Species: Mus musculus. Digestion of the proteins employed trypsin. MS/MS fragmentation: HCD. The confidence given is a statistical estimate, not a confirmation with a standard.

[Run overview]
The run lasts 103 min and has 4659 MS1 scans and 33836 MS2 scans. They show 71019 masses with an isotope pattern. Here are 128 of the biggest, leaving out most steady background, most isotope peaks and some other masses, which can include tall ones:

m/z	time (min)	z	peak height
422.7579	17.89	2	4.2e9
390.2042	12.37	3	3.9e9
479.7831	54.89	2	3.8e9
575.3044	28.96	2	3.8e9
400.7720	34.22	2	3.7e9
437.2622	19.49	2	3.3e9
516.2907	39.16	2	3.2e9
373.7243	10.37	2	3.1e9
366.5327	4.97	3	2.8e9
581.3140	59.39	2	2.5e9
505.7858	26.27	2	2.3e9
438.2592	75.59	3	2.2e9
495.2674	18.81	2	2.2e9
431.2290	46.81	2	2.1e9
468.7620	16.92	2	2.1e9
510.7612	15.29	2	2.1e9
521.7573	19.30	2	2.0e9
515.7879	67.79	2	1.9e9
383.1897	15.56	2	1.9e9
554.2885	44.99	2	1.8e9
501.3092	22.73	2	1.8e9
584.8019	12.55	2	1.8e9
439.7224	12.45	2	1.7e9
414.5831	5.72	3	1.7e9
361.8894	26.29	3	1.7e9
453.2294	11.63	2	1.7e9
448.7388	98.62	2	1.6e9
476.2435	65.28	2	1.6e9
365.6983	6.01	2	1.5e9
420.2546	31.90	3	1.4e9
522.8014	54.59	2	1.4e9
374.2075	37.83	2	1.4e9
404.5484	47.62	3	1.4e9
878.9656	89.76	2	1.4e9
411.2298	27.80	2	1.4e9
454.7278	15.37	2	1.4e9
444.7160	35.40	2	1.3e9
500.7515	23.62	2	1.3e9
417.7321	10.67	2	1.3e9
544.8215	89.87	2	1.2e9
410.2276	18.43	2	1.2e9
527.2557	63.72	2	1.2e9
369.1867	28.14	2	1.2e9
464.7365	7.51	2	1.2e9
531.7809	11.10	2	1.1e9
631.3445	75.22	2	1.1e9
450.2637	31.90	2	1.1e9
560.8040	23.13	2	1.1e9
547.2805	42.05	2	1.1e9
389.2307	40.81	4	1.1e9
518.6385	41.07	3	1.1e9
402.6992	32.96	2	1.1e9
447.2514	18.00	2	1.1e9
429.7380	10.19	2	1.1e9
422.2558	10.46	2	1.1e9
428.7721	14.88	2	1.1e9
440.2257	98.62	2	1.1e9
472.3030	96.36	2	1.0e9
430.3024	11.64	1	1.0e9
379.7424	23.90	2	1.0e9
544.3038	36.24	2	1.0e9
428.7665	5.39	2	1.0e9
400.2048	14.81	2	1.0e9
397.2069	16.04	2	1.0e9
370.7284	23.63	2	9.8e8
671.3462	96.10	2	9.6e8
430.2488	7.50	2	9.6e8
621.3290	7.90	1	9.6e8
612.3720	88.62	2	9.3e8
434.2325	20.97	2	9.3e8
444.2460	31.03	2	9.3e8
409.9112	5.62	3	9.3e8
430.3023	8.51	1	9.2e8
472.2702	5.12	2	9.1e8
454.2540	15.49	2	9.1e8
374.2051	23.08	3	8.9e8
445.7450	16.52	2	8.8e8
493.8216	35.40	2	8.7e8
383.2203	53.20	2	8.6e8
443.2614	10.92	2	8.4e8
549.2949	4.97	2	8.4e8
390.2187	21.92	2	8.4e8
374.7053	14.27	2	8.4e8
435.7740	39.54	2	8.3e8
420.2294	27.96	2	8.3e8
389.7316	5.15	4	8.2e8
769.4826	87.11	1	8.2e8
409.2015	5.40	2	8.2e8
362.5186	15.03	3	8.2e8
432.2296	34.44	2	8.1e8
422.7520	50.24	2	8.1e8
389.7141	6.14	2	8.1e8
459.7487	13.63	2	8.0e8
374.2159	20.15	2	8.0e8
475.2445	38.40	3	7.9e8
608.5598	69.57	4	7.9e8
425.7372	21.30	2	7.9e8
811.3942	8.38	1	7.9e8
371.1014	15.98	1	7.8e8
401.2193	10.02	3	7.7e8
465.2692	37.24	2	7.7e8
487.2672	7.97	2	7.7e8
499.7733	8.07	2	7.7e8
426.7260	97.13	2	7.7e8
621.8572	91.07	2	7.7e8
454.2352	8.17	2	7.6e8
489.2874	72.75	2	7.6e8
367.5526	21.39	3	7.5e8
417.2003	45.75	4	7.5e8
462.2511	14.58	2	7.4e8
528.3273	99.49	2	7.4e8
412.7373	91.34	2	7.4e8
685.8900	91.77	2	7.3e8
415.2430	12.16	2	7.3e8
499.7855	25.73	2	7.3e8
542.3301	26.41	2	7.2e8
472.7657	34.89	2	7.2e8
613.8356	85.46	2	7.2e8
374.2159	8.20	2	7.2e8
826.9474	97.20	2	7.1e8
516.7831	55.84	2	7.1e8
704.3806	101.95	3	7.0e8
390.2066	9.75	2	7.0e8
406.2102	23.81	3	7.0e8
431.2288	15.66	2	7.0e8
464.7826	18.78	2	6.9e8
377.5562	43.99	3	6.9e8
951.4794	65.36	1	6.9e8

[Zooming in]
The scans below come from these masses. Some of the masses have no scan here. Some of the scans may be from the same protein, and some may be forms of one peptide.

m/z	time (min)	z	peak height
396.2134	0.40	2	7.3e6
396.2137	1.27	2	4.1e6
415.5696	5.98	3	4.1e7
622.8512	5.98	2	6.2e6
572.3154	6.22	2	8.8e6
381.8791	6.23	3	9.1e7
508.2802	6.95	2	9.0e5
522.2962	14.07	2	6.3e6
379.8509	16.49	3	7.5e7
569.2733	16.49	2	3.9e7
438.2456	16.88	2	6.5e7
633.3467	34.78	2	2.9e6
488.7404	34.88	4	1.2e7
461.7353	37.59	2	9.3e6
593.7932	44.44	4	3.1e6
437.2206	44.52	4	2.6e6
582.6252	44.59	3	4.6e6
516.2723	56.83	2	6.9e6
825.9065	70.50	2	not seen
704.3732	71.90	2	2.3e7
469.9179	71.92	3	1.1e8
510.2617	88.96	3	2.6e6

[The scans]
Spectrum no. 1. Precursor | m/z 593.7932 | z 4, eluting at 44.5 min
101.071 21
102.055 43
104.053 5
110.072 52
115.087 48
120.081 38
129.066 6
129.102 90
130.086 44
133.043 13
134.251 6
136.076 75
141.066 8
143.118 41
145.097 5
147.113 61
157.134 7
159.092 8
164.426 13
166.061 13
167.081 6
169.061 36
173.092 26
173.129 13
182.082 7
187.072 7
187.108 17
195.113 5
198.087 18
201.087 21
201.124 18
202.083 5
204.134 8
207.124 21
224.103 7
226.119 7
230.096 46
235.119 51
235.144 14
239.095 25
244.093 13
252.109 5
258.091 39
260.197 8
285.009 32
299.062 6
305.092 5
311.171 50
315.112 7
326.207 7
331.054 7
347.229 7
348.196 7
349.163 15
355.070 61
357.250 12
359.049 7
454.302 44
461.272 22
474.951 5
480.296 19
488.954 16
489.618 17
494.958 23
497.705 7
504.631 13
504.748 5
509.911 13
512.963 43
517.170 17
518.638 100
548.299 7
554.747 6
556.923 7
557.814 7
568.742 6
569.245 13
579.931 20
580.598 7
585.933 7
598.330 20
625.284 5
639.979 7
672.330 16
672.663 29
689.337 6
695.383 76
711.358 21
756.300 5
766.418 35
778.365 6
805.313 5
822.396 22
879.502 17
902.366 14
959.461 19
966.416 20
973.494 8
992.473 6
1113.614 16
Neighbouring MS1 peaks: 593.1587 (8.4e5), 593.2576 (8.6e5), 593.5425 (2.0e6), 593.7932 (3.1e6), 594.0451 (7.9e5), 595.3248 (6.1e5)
Matched peaks: 147.113 y1 +K; 260.197 y2 +L; 347.229 y3 +S; 461.272 y4 +N; 598.330 y5 +H; 695.383 y6 +P; 348.196 y6^2; 766.418 y7 +A; 879.502 y8 +L; 1113.614 y10 +PH; 959.461 y17^2; 639.979 y17^3; 672.330 y18^3 +P; 187.072 b2 +EG; 244.093 b3 +G; 129.102 y1-H2O; 130.086 y1-NH3; 169.061 b2-H2O; 102.055 a1; 305.092 int(C[Carbamidomethyl]GS); 315.112 int(PC[Carbamidomethyl]G); 349.163 int(PHN); 517.170 int(PC[Carbamidomethyl]GSD); 101.071 immonium Q; 110.072 immonium H; 133.043 immonium C(cam); 672.663 y18^3 iso1
Proposed peptides:
  EGGLPC[Carbamidomethyl]GSDKEQPHLAPHNSLK isolated at M+1 (99%)
Source protein: Crystallin beta-gamma domain containing 1 (Crybg1, A0A0G2JG52)

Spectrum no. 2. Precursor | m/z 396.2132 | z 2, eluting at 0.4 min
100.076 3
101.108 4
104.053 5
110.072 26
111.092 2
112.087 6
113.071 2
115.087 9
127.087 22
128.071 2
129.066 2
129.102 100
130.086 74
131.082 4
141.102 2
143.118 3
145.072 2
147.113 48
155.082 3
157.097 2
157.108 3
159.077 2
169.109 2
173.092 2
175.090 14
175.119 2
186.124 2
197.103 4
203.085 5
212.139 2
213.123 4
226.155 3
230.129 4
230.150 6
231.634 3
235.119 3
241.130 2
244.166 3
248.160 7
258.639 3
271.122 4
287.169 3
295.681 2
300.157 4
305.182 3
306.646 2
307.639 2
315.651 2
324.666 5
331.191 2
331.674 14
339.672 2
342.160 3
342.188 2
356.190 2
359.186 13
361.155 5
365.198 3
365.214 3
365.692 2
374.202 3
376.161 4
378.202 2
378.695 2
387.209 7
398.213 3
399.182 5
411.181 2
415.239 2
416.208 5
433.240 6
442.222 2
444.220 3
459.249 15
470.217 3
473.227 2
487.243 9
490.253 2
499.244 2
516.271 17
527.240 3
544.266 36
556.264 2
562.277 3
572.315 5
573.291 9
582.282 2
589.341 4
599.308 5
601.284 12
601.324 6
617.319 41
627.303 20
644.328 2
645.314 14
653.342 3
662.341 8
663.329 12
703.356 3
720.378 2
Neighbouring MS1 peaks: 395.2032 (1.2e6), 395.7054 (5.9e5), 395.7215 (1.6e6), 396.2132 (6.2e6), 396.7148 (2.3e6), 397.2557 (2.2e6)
Matched peaks: 147.113 y1 +K; 248.160 y2 +T; 305.182 y3 +G; 433.240 y5 +GA; 589.341 y6 +R; 720.378 y7 +M; 203.085 b2 +AM; 359.186 b3 +R; 416.208 b4 +G; 487.243 b5 +A; 544.266 b6 +G; 645.314 b7 +T; 129.102 y1-H2O; 130.086 y1-NH3; 230.150 y2-H2O; 287.169 y3-H2O; 572.315 y6-NH3; 703.356 y7-NH3; 342.160 b3-NH3; 399.182 b4-NH3; 470.217 b5-NH3; 235.119 b5-H2O^2; 527.240 b6-NH3; 627.303 b7-H2O; 175.090 a2; 331.191 a3; 459.249 a5; 516.271 a6; 617.319 a7; 387.209 prec-H2O^2; 129.066 int(GA); 131.082 int(GT-CO); 159.077 int(GT); 342.188 int(RGAG); 101.108 immonium K; 104.053 immonium M; 112.087 immonium R-NH3
Proposed peptides:
  AMRGAGTK (99%)
Source protein: Annexin A11 (Anxa11, P97384)

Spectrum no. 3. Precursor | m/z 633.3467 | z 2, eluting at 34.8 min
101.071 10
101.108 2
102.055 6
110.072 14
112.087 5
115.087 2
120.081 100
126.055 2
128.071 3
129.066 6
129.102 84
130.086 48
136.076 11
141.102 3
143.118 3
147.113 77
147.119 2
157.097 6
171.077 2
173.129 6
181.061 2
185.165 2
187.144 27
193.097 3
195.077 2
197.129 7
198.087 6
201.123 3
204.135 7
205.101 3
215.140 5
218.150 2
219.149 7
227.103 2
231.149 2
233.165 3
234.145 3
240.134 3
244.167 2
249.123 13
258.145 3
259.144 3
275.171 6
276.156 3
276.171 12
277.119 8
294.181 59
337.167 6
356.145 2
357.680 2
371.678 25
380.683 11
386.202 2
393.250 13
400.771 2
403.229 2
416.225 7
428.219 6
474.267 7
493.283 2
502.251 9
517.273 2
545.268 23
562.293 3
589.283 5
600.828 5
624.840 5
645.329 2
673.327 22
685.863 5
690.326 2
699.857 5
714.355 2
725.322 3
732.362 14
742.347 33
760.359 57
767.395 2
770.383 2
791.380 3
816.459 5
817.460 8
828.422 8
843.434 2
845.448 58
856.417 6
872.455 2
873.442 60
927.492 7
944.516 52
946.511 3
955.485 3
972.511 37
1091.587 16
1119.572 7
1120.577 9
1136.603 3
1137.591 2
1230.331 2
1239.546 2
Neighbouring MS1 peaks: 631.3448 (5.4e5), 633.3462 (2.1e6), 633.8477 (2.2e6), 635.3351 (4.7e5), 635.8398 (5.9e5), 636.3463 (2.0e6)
Matched peaks: 147.113 y1 +K; 294.181 y2 +F; 393.250 y3 +V; 416.225 b4; 545.268 b5 +E; 673.327 b6 +Q; 337.167 b6^2; 760.359 b7 +S; 380.683 b7^2; 873.442 b8 +I; 972.511 b9 +V; 1119.572 b10 +F; 129.102 y1-H2O; 130.086 y1-NH3; 276.171 y2-H2O; 742.347 b7-H2O; 371.678 b7-H2O^2; 856.417 b8-NH3; 428.219 b8-H2O^2; 955.485 b9-NH3; 517.273 a5; 645.329 a6; 732.362 a7; 845.448 a8; 944.516 a9; 1091.587 a10; 173.129 int(SI-CO); 201.123 int(SI); 101.071 immonium Q; 101.108 immonium K; 102.055 immonium E; 112.087 immonium R-NH3; 120.081 immonium F; 1120.577 b10 iso1
Proposed peptides:
  RASTEQSIVFK (99%)
Source protein: Crystallin beta-gamma domain containing 1 (Crybg1, A0A0G2JG52)

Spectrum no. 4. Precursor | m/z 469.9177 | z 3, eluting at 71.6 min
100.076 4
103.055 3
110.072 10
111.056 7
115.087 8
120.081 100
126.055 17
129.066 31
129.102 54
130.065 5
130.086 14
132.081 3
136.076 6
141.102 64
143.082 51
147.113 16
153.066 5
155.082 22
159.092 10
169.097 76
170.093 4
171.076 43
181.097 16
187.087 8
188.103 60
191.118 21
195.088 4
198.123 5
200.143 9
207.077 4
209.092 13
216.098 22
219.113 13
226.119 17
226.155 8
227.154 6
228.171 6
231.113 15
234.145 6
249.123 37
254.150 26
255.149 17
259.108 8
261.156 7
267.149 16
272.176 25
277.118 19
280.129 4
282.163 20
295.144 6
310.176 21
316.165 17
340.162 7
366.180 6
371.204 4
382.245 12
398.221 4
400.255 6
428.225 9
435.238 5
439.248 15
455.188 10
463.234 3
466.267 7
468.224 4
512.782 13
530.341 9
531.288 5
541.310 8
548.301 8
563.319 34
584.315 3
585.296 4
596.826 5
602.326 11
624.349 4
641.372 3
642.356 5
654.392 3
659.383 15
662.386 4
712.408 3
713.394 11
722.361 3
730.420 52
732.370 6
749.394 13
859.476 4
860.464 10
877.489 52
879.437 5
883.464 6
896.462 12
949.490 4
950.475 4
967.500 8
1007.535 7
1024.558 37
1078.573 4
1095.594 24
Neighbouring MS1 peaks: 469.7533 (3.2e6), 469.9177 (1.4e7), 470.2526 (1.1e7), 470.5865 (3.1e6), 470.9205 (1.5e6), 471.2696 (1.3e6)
Matched peaks: 147.113 y1 +K; 261.156 y2 +N; 530.341 y4 +RL; 659.383 y5 +E; 730.420 y6 +A; 877.489 y7 +F; 439.248 y7^2; 1024.558 y8 +F; 512.782 y8^2; 1095.594 y9 +A; 548.301 y9^2; 596.826 y10^2 +P; 398.221 y10^3; 216.098 b2 +NT; 129.102 y1-H2O; 130.086 y1-NH3; 641.372 y5-H2O; 642.356 y5-NH3; 712.408 y6-H2O; 713.394 y6-NH3; 859.476 y7-H2O; 860.464 y7-NH3; 1007.535 y8-NH3; 1078.573 y9-NH3; 295.144 b3-H2O; 366.180 b4-H2O; 188.103 a2; 316.165 int(PAF); 463.234 int(PAFF); 120.081 immonium F
Proposed peptides:
  NTPAFFAERLNK (99%)
Source protein: Annexin A11 (Anxa11, P97384)

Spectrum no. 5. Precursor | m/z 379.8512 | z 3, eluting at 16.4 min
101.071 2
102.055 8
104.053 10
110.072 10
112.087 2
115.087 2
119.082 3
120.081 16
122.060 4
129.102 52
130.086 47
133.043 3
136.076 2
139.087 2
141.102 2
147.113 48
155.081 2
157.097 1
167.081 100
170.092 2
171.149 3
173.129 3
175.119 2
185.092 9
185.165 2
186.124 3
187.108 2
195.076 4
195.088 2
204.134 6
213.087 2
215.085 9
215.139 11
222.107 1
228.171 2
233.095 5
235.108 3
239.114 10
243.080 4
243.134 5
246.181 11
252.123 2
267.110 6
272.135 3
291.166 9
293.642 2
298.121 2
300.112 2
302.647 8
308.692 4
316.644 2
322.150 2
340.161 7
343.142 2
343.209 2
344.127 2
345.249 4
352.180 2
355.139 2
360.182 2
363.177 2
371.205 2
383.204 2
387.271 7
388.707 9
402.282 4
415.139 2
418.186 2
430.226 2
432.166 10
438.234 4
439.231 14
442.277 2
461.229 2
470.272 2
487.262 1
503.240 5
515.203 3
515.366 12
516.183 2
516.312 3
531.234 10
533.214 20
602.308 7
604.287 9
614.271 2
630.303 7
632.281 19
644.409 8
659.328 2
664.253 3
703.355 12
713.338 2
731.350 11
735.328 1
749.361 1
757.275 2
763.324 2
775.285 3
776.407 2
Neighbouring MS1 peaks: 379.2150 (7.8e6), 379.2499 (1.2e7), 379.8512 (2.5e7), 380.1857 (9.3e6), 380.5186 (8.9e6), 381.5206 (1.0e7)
Matched peaks: 147.113 y1 +K; 246.181 y2 +V; 345.249 y3 +V; 173.129 y3^2; 308.692 y5^2 +RD; 776.407 y6 +C[Carbamidomethyl]; 388.707 y6^2; 439.231 y7^2 +T; 129.102 y1-H2O; 130.086 y1-NH3; 228.171 y2-H2O; 430.226 y7-H2O^2; 243.080 b2-H2O; 344.127 b3-H2O; 775.285 b6-H2O; 102.055 a1; 233.095 a2; 371.205 int(RDV); 418.186 int(TC[Carbamidomethyl]R); 432.166 int(C[Carbamidomethyl]RD); 470.272 int(RDVV); 531.234 int(C[Carbamidomethyl]RDV); 533.214 int(TC[Carbamidomethyl]RD); 104.053 immonium M; 112.087 immonium R-NH3; 133.043 immonium C(cam)
Proposed peptides:
  EMTC[Carbamidomethyl]RDVVK (99%)
Source protein: Proteasome subunit alpha type-3 (Psma3, O70435)

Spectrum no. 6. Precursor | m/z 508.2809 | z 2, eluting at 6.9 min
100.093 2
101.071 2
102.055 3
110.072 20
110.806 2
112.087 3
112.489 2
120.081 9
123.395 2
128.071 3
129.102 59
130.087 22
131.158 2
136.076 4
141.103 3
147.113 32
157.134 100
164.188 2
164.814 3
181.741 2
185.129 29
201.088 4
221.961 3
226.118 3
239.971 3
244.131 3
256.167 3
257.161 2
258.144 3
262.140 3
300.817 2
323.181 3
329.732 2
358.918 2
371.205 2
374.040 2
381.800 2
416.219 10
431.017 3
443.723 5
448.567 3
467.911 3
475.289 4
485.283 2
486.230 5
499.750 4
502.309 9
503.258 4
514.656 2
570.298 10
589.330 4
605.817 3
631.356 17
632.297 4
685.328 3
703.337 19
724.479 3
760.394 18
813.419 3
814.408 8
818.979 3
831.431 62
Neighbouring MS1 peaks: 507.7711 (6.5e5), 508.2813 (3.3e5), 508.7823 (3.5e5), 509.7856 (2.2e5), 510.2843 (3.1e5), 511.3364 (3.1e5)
Matched peaks: 147.113 y1 +K; 502.309 y4 +RAQ; 631.356 y5 +E; 760.394 y6 +E; 831.431 y7 +A; 416.219 y7^2; 185.129 b2 +AI; 256.167 b3 +A; 129.102 y1-H2O; 130.087 y1-NH3; 257.161 y2-H2O; 258.144 y2-NH3; 485.283 y4-NH3; 813.419 y7-H2O; 814.408 y7-NH3; 157.134 a2; 201.088 int(AE); 486.230 int(AEER); 101.071 immonium Q; 102.055 immonium E; 112.087 immonium R-NH3
Proposed peptides:
  AIAEERAQK (99%)
Source protein: Guanylate-binding protein 6 (Gbp6, A0A0G2JDV3)

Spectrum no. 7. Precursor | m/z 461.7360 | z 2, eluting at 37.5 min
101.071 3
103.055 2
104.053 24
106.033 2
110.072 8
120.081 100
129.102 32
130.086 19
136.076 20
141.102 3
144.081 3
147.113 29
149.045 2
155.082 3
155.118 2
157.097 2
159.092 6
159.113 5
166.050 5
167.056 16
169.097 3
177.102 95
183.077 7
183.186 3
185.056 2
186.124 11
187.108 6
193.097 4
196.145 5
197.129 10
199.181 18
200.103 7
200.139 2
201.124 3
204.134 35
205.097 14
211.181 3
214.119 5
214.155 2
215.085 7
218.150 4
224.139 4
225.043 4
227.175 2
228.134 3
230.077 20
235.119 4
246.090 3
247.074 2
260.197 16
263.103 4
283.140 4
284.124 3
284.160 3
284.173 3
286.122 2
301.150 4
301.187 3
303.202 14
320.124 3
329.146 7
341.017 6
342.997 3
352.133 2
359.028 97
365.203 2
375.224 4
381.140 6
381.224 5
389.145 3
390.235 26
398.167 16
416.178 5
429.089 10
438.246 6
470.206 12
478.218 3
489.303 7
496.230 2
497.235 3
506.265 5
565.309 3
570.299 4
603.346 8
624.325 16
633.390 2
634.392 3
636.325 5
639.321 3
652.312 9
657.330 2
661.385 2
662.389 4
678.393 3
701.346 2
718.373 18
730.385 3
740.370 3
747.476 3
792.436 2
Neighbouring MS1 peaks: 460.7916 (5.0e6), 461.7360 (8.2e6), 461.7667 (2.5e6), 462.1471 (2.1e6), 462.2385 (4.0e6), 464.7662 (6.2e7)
Matched peaks: 147.113 y1 +K; 204.134 y2 +G; 303.202 y3 +V; 390.235 y4 +S; 489.303 y5 +V; 603.346 y6 +N; 718.373 y7 +D; 205.097 b2 +GF; 320.124 b3 +D; 129.102 y1-H2O; 130.086 y1-NH3; 186.124 y2-H2O; 187.108 y2-NH3; 701.346 y7-NH3; 177.102 a2; 283.140 int(NVS-H2O); 301.150 int(NVS); 329.146 int(DNV); 416.178 int(DNVS); 120.081 immonium F
Proposed peptides:
  GFDNVSVGK (99%)
Source protein: Calcium-transporting ATPase type 2C member 2 (Atp2c2, A7L9Z8)

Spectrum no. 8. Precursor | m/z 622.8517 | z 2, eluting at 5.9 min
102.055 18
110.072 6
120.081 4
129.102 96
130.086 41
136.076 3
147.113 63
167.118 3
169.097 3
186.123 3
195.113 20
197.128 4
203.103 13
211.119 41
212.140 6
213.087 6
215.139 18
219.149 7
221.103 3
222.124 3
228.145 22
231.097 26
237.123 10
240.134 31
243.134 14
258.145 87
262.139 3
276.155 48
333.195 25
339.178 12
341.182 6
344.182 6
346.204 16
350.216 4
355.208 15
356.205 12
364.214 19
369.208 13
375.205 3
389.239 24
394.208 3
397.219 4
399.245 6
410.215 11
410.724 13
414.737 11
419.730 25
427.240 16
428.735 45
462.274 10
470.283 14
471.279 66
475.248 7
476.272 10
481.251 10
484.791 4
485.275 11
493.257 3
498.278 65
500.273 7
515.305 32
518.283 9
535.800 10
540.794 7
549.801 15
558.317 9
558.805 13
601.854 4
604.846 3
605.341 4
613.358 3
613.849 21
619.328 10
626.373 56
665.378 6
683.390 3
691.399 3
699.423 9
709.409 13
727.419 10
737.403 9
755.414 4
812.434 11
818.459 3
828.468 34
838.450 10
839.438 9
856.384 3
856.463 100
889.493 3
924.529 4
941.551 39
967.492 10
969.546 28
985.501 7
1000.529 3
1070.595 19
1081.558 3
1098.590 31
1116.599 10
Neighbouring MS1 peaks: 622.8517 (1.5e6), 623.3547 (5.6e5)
Matched peaks: 147.113 y1 +K; 276.155 y2 +E; 389.239 y3 +I; 518.283 y4 +E; 619.328 y5 +T; 818.459 y7 +AK; 889.493 y8 +A; 228.145 b2 +AR; 356.205 b3 +Q; 427.240 b4 +A; 498.278 b5 +A; 626.373 b6 +K; 727.419 b7 +T; 364.214 b7^2; 856.463 b8 +E; 428.735 b8^2; 969.546 b9 +I; 485.275 b9^2; 1098.590 b10 +E; 549.801 b10^2; 129.102 y1-H2O; 130.086 y1-NH3; 258.145 y2-H2O; 500.273 y4-H2O; 1000.529 y9-NH3; 211.119 b2-NH3; 339.178 b3-NH3; 410.215 b4-NH3; 481.251 b5-NH3; 709.409 b7-H2O; 355.208 b7-H2O^2; 838.450 b8-H2O; 839.438 b8-NH3; 419.730 b8-H2O^2; 476.272 b9-H2O^2; 1081.558 b10-NH3; 540.794 b10-H2O^2; 399.245 a4; 470.283 a5; 699.423 a7; 828.468 a8; 941.551 a9; 1070.595 a10; 613.849 prec-H2O^2; 203.103 int(TE-CO); 213.087 int(TE-H2O); 215.139 int(EI-CO); 231.097 int(TE); 243.134 int(EI); 344.182 int(TEI); 102.055 immonium E
Proposed peptides:
  ARQAAKTEIEK (99%)
Source protein: Proteasome subunit alpha type-3 (Psma3, O70435)

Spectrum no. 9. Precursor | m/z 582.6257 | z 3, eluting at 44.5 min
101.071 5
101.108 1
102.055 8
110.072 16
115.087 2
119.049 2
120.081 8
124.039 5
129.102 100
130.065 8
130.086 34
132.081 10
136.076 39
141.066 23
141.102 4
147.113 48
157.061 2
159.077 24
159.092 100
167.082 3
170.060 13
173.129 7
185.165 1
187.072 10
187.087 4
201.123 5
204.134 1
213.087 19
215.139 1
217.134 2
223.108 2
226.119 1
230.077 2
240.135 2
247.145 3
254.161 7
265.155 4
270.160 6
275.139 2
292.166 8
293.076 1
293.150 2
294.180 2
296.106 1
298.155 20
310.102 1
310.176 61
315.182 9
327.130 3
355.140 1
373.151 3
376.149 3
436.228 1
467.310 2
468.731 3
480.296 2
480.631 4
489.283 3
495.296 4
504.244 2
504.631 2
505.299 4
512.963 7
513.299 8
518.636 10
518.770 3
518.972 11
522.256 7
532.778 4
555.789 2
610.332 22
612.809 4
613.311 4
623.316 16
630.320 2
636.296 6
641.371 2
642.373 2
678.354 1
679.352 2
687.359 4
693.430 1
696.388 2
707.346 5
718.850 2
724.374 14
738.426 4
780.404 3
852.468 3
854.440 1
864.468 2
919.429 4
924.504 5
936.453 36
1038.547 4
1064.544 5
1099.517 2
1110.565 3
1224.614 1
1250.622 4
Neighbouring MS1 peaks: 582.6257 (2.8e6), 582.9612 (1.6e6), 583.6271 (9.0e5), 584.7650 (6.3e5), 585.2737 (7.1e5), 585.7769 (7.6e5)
Matched peaks: 147.113 y1 +K; 310.176 y2 +Y; 522.256 y4 +PD; 636.296 y5 +N; 623.316 y10^2; 687.359 y11^2 +K; 780.404 y12^2 +W; 187.072 b2 +GE; 373.151 b3 +W; 1110.565 b9; 555.789 b9^2; 1224.614 b10 +N; 612.809 b10^2; 718.850 b12^2 +PD; 129.102 y1-H2O; 130.086 y1-NH3; 292.166 y2-H2O; 293.150 y2-NH3; 504.244 y4-H2O; 678.354 y11-H2O^2; 355.140 b3-H2O; 159.077 a2; 213.087 int(PD); 230.077 int(DN); 254.161 int(PR); 315.182 int(WK); 327.130 int(DNP); 376.149 int(PDY); 610.332 int(PRQID); 724.374 int(PRQIDN); 101.071 immonium Q; 101.108 immonium K; 102.055 immonium E; 136.076 immonium Y; 159.092 immonium W; 613.311 b10^2 iso1
Proposed peptides:
  GEWKPRQIDNPDYK (99%)
Source protein: Calreticulin (Calr, P14211)

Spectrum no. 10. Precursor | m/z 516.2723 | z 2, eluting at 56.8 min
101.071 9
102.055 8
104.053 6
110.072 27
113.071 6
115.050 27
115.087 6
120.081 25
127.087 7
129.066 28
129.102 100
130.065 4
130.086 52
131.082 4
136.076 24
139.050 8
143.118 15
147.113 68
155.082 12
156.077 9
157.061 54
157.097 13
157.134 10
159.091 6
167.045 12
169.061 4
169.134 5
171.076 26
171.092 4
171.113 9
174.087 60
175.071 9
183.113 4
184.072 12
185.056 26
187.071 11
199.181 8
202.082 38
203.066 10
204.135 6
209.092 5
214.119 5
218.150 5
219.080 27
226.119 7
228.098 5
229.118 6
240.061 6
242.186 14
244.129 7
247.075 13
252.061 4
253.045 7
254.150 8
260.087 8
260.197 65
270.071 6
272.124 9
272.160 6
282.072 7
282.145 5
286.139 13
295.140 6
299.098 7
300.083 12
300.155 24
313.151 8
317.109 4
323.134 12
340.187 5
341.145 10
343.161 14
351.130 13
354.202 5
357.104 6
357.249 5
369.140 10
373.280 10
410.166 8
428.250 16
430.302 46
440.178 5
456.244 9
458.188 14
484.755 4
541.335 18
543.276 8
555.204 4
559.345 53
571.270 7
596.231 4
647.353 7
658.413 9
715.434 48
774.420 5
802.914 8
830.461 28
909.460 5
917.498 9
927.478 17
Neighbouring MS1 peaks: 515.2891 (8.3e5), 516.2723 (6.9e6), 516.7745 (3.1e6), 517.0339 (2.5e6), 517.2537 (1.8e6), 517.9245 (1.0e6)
Matched peaks: 147.113 y1 +K; 260.197 y2 +L; 373.280 y3 +I; 430.302 y4 +G; 559.345 y5 +E; 658.413 y6 +V; 715.434 y7 +G; 830.461 y8 +D; 917.498 y9 +S; 202.082 b2 +NS; 317.109 b3 +D; 129.102 y1-H2O; 130.086 y1-NH3; 242.186 y2-H2O; 541.335 y5-H2O; 184.072 b2-H2O; 185.056 b2-NH3; 299.098 b3-H2O; 300.083 b3-NH3; 357.104 b4-NH3; 174.087 a2; 260.087 int(SDG); 272.124 int(DGV); 282.145 int(EGI-H2O); 286.139 int(GVE); 300.155 int(EGI); 343.161 int(GVEG); 102.055 immonium E
Proposed peptides:
  NSDGVEGILK (99%)
Source protein: Crystallin beta-gamma domain containing 1 (Crybg1, A0A0G2JG52)

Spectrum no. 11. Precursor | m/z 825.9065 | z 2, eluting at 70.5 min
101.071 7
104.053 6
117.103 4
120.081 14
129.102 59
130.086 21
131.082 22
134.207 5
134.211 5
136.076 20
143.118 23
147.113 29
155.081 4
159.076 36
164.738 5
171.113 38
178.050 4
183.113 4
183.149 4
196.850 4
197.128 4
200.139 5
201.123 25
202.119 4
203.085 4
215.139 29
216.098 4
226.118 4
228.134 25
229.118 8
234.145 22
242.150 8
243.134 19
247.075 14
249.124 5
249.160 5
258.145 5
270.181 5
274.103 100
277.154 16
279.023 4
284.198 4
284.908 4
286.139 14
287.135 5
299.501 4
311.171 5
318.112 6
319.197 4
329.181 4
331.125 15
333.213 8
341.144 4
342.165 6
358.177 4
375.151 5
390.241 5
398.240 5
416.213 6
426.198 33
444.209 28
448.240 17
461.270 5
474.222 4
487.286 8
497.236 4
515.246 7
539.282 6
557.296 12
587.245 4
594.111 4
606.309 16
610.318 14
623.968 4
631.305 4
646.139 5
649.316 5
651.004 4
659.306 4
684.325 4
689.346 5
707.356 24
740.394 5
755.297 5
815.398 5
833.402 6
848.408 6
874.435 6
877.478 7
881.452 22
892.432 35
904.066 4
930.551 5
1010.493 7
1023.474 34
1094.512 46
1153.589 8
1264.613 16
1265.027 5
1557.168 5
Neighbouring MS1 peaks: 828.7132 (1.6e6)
Matched peaks: 147.113 y1 +K; 234.145 y2 +S; 333.213 y3 +V; 448.240 y4 +D; 606.309 y6 +GT; 707.356 y7 +T; 892.432 y9 +GQ; 1023.474 y10 +M; 1094.512 y11 +A; 1264.613 y13 +GI; 159.076 b2 +SA; 274.103 b3 +D; 444.209 b5 +IG; 557.296 b6 +I; 129.102 y1-H2O; 130.086 y1-NH3; 426.198 b5-H2O; 539.282 b6-H2O; 610.318 b7-H2O; 131.082 a2; 416.213 a5; 143.118 int(IG-CO); 171.113 int(IG); 201.123 int(DI-CO); 203.085 int(AM); 229.118 int(DI); 242.150 int(GIA); 284.198 int(IGI); 286.139 int(DIG); 287.135 int(GQT); 375.151 int(TGTD); 101.071 immonium Q; 104.053 immonium M
Proposed peptides:
  SADIGIAMGQTGTDVSK (99%)
Source protein: Calcium-transporting ATPase type 2C member 2 (Atp2c2, A7L9Z8)

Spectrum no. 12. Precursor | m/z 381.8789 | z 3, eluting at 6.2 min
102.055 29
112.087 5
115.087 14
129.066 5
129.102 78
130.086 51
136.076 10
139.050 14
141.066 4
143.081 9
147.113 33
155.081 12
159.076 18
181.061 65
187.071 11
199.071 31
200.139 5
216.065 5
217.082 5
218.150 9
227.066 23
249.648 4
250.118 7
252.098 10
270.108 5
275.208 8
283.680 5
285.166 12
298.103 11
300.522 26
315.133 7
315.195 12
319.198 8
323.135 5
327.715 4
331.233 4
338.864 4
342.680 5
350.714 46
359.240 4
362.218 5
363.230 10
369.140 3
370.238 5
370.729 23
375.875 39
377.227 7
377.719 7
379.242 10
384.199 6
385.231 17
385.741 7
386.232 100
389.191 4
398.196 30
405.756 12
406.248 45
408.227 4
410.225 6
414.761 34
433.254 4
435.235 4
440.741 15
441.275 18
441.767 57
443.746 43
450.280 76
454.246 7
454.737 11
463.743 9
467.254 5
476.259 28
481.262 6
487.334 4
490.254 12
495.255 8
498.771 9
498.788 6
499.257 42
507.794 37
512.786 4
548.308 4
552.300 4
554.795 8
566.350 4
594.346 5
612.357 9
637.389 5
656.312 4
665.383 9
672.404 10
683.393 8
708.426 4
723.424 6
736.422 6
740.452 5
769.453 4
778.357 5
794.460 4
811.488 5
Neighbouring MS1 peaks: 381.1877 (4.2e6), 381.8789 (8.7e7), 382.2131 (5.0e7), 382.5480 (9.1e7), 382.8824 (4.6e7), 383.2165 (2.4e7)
Matched peaks: 147.113 y1 +K; 218.150 y2 +A; 331.233 y3 +L; 487.334 y4 +R; 379.242 y6^2 +NR; 414.761 y7^2 +A; 450.280 y8^2 +A; 300.522 y8^3; 507.794 y9^2 +D; 338.864 y9^3; 463.743 b8^2; 499.257 b9^2 +A; 129.102 y1-H2O; 130.086 y1-NH3; 200.139 y2-H2O; 740.452 y6-NH3; 370.729 y6-NH3^2; 811.488 y7-NH3; 406.248 y7-NH3^2; 441.767 y8-NH3^2; 498.788 y9-H2O^2; 227.066 b2-H2O; 298.103 b3-H2O; 369.140 b4-H2O; 398.196 b7-H2O^2; 454.737 b8-H2O^2; 490.254 b9-H2O^2; 102.055 a1; 217.082 a2; 375.875 prec-H2O^3; 115.087 int(AA-CO); 143.081 int(AA); 159.076 int(DA-CO); 187.071 int(DA); 112.087 immonium R-NH3
Proposed peptides:
  EDAANRRLAK (99%)
Source protein: Gelsolin (Gsn, P13020)

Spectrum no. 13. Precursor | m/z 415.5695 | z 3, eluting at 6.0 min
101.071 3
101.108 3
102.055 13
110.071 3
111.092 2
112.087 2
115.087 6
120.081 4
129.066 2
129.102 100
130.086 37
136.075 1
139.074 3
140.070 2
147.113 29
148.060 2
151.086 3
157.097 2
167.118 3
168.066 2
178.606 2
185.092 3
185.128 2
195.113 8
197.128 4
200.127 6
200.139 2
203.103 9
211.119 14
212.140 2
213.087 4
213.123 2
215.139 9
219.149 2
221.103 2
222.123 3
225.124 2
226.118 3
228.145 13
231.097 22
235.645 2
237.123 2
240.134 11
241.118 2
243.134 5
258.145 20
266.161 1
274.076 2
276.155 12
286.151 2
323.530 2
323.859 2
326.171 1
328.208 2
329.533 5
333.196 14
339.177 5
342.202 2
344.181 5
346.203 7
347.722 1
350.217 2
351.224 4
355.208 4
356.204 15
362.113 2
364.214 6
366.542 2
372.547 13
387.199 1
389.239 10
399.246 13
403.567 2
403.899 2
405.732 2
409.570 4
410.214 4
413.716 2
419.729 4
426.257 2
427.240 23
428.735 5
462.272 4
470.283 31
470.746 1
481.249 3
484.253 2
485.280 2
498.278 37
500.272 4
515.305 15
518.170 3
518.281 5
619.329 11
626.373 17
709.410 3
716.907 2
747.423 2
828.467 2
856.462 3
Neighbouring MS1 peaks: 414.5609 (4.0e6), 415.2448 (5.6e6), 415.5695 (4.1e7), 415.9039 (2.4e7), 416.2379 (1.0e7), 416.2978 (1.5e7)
The same neutral mass as scan 8, in a different charge state and at about the same time. Shared peaks include that scan's b8, b8^2, b9^2, y1, y2, y3, y4 and y5.
Matched peaks: 147.113 y1 +K; 276.155 y2 +E; 389.239 y3 +I; 518.281 y4 +E; 619.329 y5 +T; 747.423 y6 +K; 228.145 b2 +AR; 356.204 b3 +Q; 178.606 b3^2; 427.240 b4 +A; 498.278 b5 +A; 626.373 b6 +K; 364.214 b7^2 +T; 856.462 b8 +E; 428.735 b8^2; 485.280 b9^2 +I; 129.102 y1-H2O; 130.086 y1-NH3; 258.145 y2-H2O; 500.272 y4-H2O; 211.119 b2-NH3; 339.177 b3-NH3; 410.214 b4-NH3; 481.249 b5-NH3; 709.410 b7-H2O; 355.208 b7-H2O^2; 419.729 b8-H2O^2; 328.208 a3; 399.246 a4; 470.283 a5; 828.467 a8; 409.570 prec-H2O^3; 200.139 int(AK); 203.103 int(TE-CO); 213.087 int(TE-H2O); 215.139 int(EI-CO); 225.124 int(EI-H2O); 231.097 int(TE); 243.134 int(EI); 326.171 int(TEI-H2O); 344.181 int(TEI); 101.071 immonium Q; 101.108 immonium K; 102.055 immonium E; 112.087 immonium R-NH3
Proposed peptides:
  ARQAAKTEIEK (99%)
Source protein: Proteasome subunit alpha type-3 (Psma3, O70435)

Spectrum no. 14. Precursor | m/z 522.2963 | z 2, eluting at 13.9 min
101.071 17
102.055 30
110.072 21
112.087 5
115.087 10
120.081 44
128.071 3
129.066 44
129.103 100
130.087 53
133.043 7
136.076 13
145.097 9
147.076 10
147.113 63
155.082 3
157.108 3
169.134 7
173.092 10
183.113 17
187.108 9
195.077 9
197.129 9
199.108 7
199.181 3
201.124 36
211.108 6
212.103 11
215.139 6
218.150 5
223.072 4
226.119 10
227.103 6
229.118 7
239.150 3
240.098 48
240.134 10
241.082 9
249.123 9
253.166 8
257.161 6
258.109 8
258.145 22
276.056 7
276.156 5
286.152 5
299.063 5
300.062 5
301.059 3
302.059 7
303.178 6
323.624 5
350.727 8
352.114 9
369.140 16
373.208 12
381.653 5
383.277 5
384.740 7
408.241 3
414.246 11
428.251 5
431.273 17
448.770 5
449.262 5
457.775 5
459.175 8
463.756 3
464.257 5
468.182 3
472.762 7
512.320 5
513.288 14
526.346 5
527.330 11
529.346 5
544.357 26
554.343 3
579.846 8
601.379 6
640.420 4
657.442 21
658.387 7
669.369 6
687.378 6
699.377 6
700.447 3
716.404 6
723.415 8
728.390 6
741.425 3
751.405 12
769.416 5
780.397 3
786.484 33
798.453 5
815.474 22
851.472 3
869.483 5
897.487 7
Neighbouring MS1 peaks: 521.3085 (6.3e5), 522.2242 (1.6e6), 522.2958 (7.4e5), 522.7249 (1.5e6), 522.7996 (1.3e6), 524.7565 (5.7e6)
Matched peaks: 147.113 y1 +K; 431.273 y3 +RQ; 544.357 y4 +L; 657.442 y5 +L; 786.484 y6 +E; 457.775 y7^2 +Q; 258.109 b2 +EQ; 769.416 b6; 897.487 b7 +Q; 129.103 y1-H2O; 130.087 y1-NH3; 257.161 y2-H2O; 258.145 y2-NH3; 414.246 y3-NH3; 526.346 y4-H2O; 527.330 y4-NH3; 640.420 y5-NH3; 384.740 y6-H2O^2; 448.770 y7-H2O^2; 449.262 y7-NH3^2; 240.098 b2-H2O; 241.082 b2-NH3; 369.140 b3-H2O; 751.405 b6-H2O; 102.055 a1; 741.425 a6; 869.483 a7; 513.288 prec-H2O^2; 383.277 int(LLR); 512.320 int(ELLR); 101.071 immonium Q; 112.087 immonium R-NH3
Proposed peptides:
  EQELLRQK (99%)
Source protein: Guanylate-binding protein 6 (Gbp6, A0A0G2JDV3) (or a close relative)

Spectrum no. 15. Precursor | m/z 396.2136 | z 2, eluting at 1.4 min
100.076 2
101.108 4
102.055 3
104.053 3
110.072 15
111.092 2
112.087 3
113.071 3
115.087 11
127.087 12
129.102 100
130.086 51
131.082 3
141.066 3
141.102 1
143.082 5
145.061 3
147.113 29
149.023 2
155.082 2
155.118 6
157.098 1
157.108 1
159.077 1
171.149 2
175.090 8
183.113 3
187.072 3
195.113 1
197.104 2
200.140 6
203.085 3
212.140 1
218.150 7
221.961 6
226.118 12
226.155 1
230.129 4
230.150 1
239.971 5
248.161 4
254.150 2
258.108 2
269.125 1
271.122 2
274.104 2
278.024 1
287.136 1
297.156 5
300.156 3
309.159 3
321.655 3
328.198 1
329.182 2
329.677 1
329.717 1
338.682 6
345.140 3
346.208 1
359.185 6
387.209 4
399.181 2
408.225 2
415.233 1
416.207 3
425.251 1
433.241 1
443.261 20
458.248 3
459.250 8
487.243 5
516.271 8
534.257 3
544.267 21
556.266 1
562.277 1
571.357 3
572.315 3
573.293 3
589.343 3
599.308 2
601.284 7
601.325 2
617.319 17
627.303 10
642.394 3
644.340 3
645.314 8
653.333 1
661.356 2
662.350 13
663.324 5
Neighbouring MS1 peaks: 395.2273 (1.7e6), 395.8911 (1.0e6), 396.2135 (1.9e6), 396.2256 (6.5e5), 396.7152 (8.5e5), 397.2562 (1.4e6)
Same precursor as scan 2. The peaks in common include scan 2's b4, b5, b6, b7, y1, y2, y5 and y6.
Matched peaks: 147.113 y1 +K; 248.161 y2 +T; 433.241 y5 +GAG; 589.343 y6 +R; 203.085 b2 +AM; 359.185 b3 +R; 416.207 b4 +G; 487.243 b5 +A; 544.267 b6 +G; 645.314 b7 +T; 129.102 y1-H2O; 130.086 y1-NH3; 230.150 y2-H2O; 415.233 y5-H2O; 572.315 y6-NH3; 399.181 b4-NH3; 627.303 b7-H2O; 175.090 a2; 459.250 a5; 516.271 a6; 617.319 a7; 387.209 prec-H2O^2; 287.136 int(GAGT); 101.108 immonium K; 104.053 immonium M; 112.087 immonium R-NH3
Proposed peptides:
  AMRGAGTK (99%)
Source protein: Annexin A11 (Anxa11, P97384)
Likely co-fragmented peptide: KAASGEAKPQAK (3+), giving 200.140 b2; 218.150 y2; 346.208 y3; 443.261 y4; 571.357 y5; 642.394 y6

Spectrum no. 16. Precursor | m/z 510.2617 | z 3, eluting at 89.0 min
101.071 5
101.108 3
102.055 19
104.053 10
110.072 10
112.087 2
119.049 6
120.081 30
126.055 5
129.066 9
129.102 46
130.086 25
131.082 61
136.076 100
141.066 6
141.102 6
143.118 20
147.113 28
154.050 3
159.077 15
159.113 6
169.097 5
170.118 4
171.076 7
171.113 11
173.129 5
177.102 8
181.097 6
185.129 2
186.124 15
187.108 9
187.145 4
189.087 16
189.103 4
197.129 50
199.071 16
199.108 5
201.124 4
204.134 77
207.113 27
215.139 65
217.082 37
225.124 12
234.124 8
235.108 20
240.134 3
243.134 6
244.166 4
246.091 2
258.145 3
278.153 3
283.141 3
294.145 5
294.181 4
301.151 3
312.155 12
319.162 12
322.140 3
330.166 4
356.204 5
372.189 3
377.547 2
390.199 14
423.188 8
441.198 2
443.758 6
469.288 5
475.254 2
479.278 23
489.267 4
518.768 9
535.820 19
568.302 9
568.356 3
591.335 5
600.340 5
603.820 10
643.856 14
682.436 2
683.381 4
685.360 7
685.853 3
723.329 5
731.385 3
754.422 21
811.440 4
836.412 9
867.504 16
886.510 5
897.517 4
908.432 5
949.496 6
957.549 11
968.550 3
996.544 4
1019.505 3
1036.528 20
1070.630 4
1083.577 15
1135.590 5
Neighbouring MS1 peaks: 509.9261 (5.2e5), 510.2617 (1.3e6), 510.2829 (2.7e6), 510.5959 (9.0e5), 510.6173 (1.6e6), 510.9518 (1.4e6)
Matched peaks: 147.113 y1 +K; 278.153 y2 +M; 723.329 y5 +REC[Carbamidomethyl]; 836.412 y6 +L; 949.496 y7 +L; 475.254 y7^2; 1036.528 y8 +S; 518.768 y8^2; 1135.590 y9 +V; 568.302 y9^2; 603.820 y10^2 +A; 159.077 b2 +SA; 322.140 b3 +Y; 129.102 y1-H2O; 130.086 y1-NH3; 1019.505 y8-NH3; 141.066 b2-H2O; 131.082 a2; 294.145 a3; 240.134 int(AVS-H2O); 258.145 int(AVS); 101.108 immonium K; 102.055 immonium E; 104.053 immonium M; 112.087 immonium R-NH3; 136.076 immonium Y
Proposed peptides:
  SAYAVSLLREC[Carbamidomethyl]MK isolated at M+1 (99%)
Source protein: Tetratricopeptide repeat protein 7A (Ttc7a, Q8BGB2)

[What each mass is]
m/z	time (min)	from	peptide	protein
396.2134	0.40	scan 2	AMRGAGTK	Anxa11
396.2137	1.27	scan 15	AMRGAGTK	Anxa11
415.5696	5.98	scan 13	ARQAAKTEIEK	Psma3
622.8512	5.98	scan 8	ARQAAKTEIEK	Psma3
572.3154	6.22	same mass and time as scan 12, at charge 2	EDAANRRLAK	Gsn
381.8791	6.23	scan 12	EDAANRRLAK	Gsn
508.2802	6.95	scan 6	AIAEERAQK	Gbp6
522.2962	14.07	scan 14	EQELLRQK	Gbp6 (or a close relative)
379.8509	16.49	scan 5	EMTC[Carbamidomethyl]RDVVK	Psma3
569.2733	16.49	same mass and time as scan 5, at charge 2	EMTC[Carbamidomethyl]RDVVK	Psma3
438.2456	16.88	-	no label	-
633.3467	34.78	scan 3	RASTEQSIVFK	Crybg1
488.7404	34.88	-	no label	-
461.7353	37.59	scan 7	GFDNVSVGK	Atp2c2
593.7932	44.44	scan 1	EGGLPC[Carbamidomethyl]GSDKEQPHLAPHNSLK isolated at M+1	Crybg1
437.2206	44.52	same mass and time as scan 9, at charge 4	GEWKPRQIDNPDYK	Calr
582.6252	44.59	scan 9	GEWKPRQIDNPDYK	Calr
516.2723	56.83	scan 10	NSDGVEGILK	Crybg1
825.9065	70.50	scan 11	SADIGIAMGQTGTDVSK	Atp2c2
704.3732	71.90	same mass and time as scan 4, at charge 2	NTPAFFAERLNK	Anxa11
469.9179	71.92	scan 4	NTPAFFAERLNK	Anxa11
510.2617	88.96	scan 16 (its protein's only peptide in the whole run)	SAYAVSLLREC[Carbamidomethyl]MK isolated at M+1	Ttc7a (rests on one peptide)

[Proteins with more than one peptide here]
- Scans 1, 3 and 10: 3 peptides of Crystallin beta-gamma domain containing 1 (Crybg1, A0A0G2JG52). These scans cover residues 1137-1147, 1235-1256 and 1307-1316 of its 2065 residues.
- Scans 2, 4 and 15: 2 peptides of Annexin A11 (Anxa11, P97384). These scans cover residues 429-448 of its 503 residues.
- Scans 5, 8 and 13: 2 peptides of Proteasome subunit alpha type-3 (Psma3, O70435). These scans cover residues 169-179 and 184-192 of its 255 residues.
- Scans 6 and 14: 2 peptides of Guanylate-binding protein 6 (Gbp6, A0A0G2JDV3). These scans cover residues 483-491 and 497-504 of its 611 residues. 1 of the peptides could also come from a close relative.
- Scans 7 and 11: 2 peptides of Calcium-transporting ATPase type 2C member 2 (Atp2c2, A7L9Z8). These scans cover residues 424-432 and 682-698 of its 944 residues.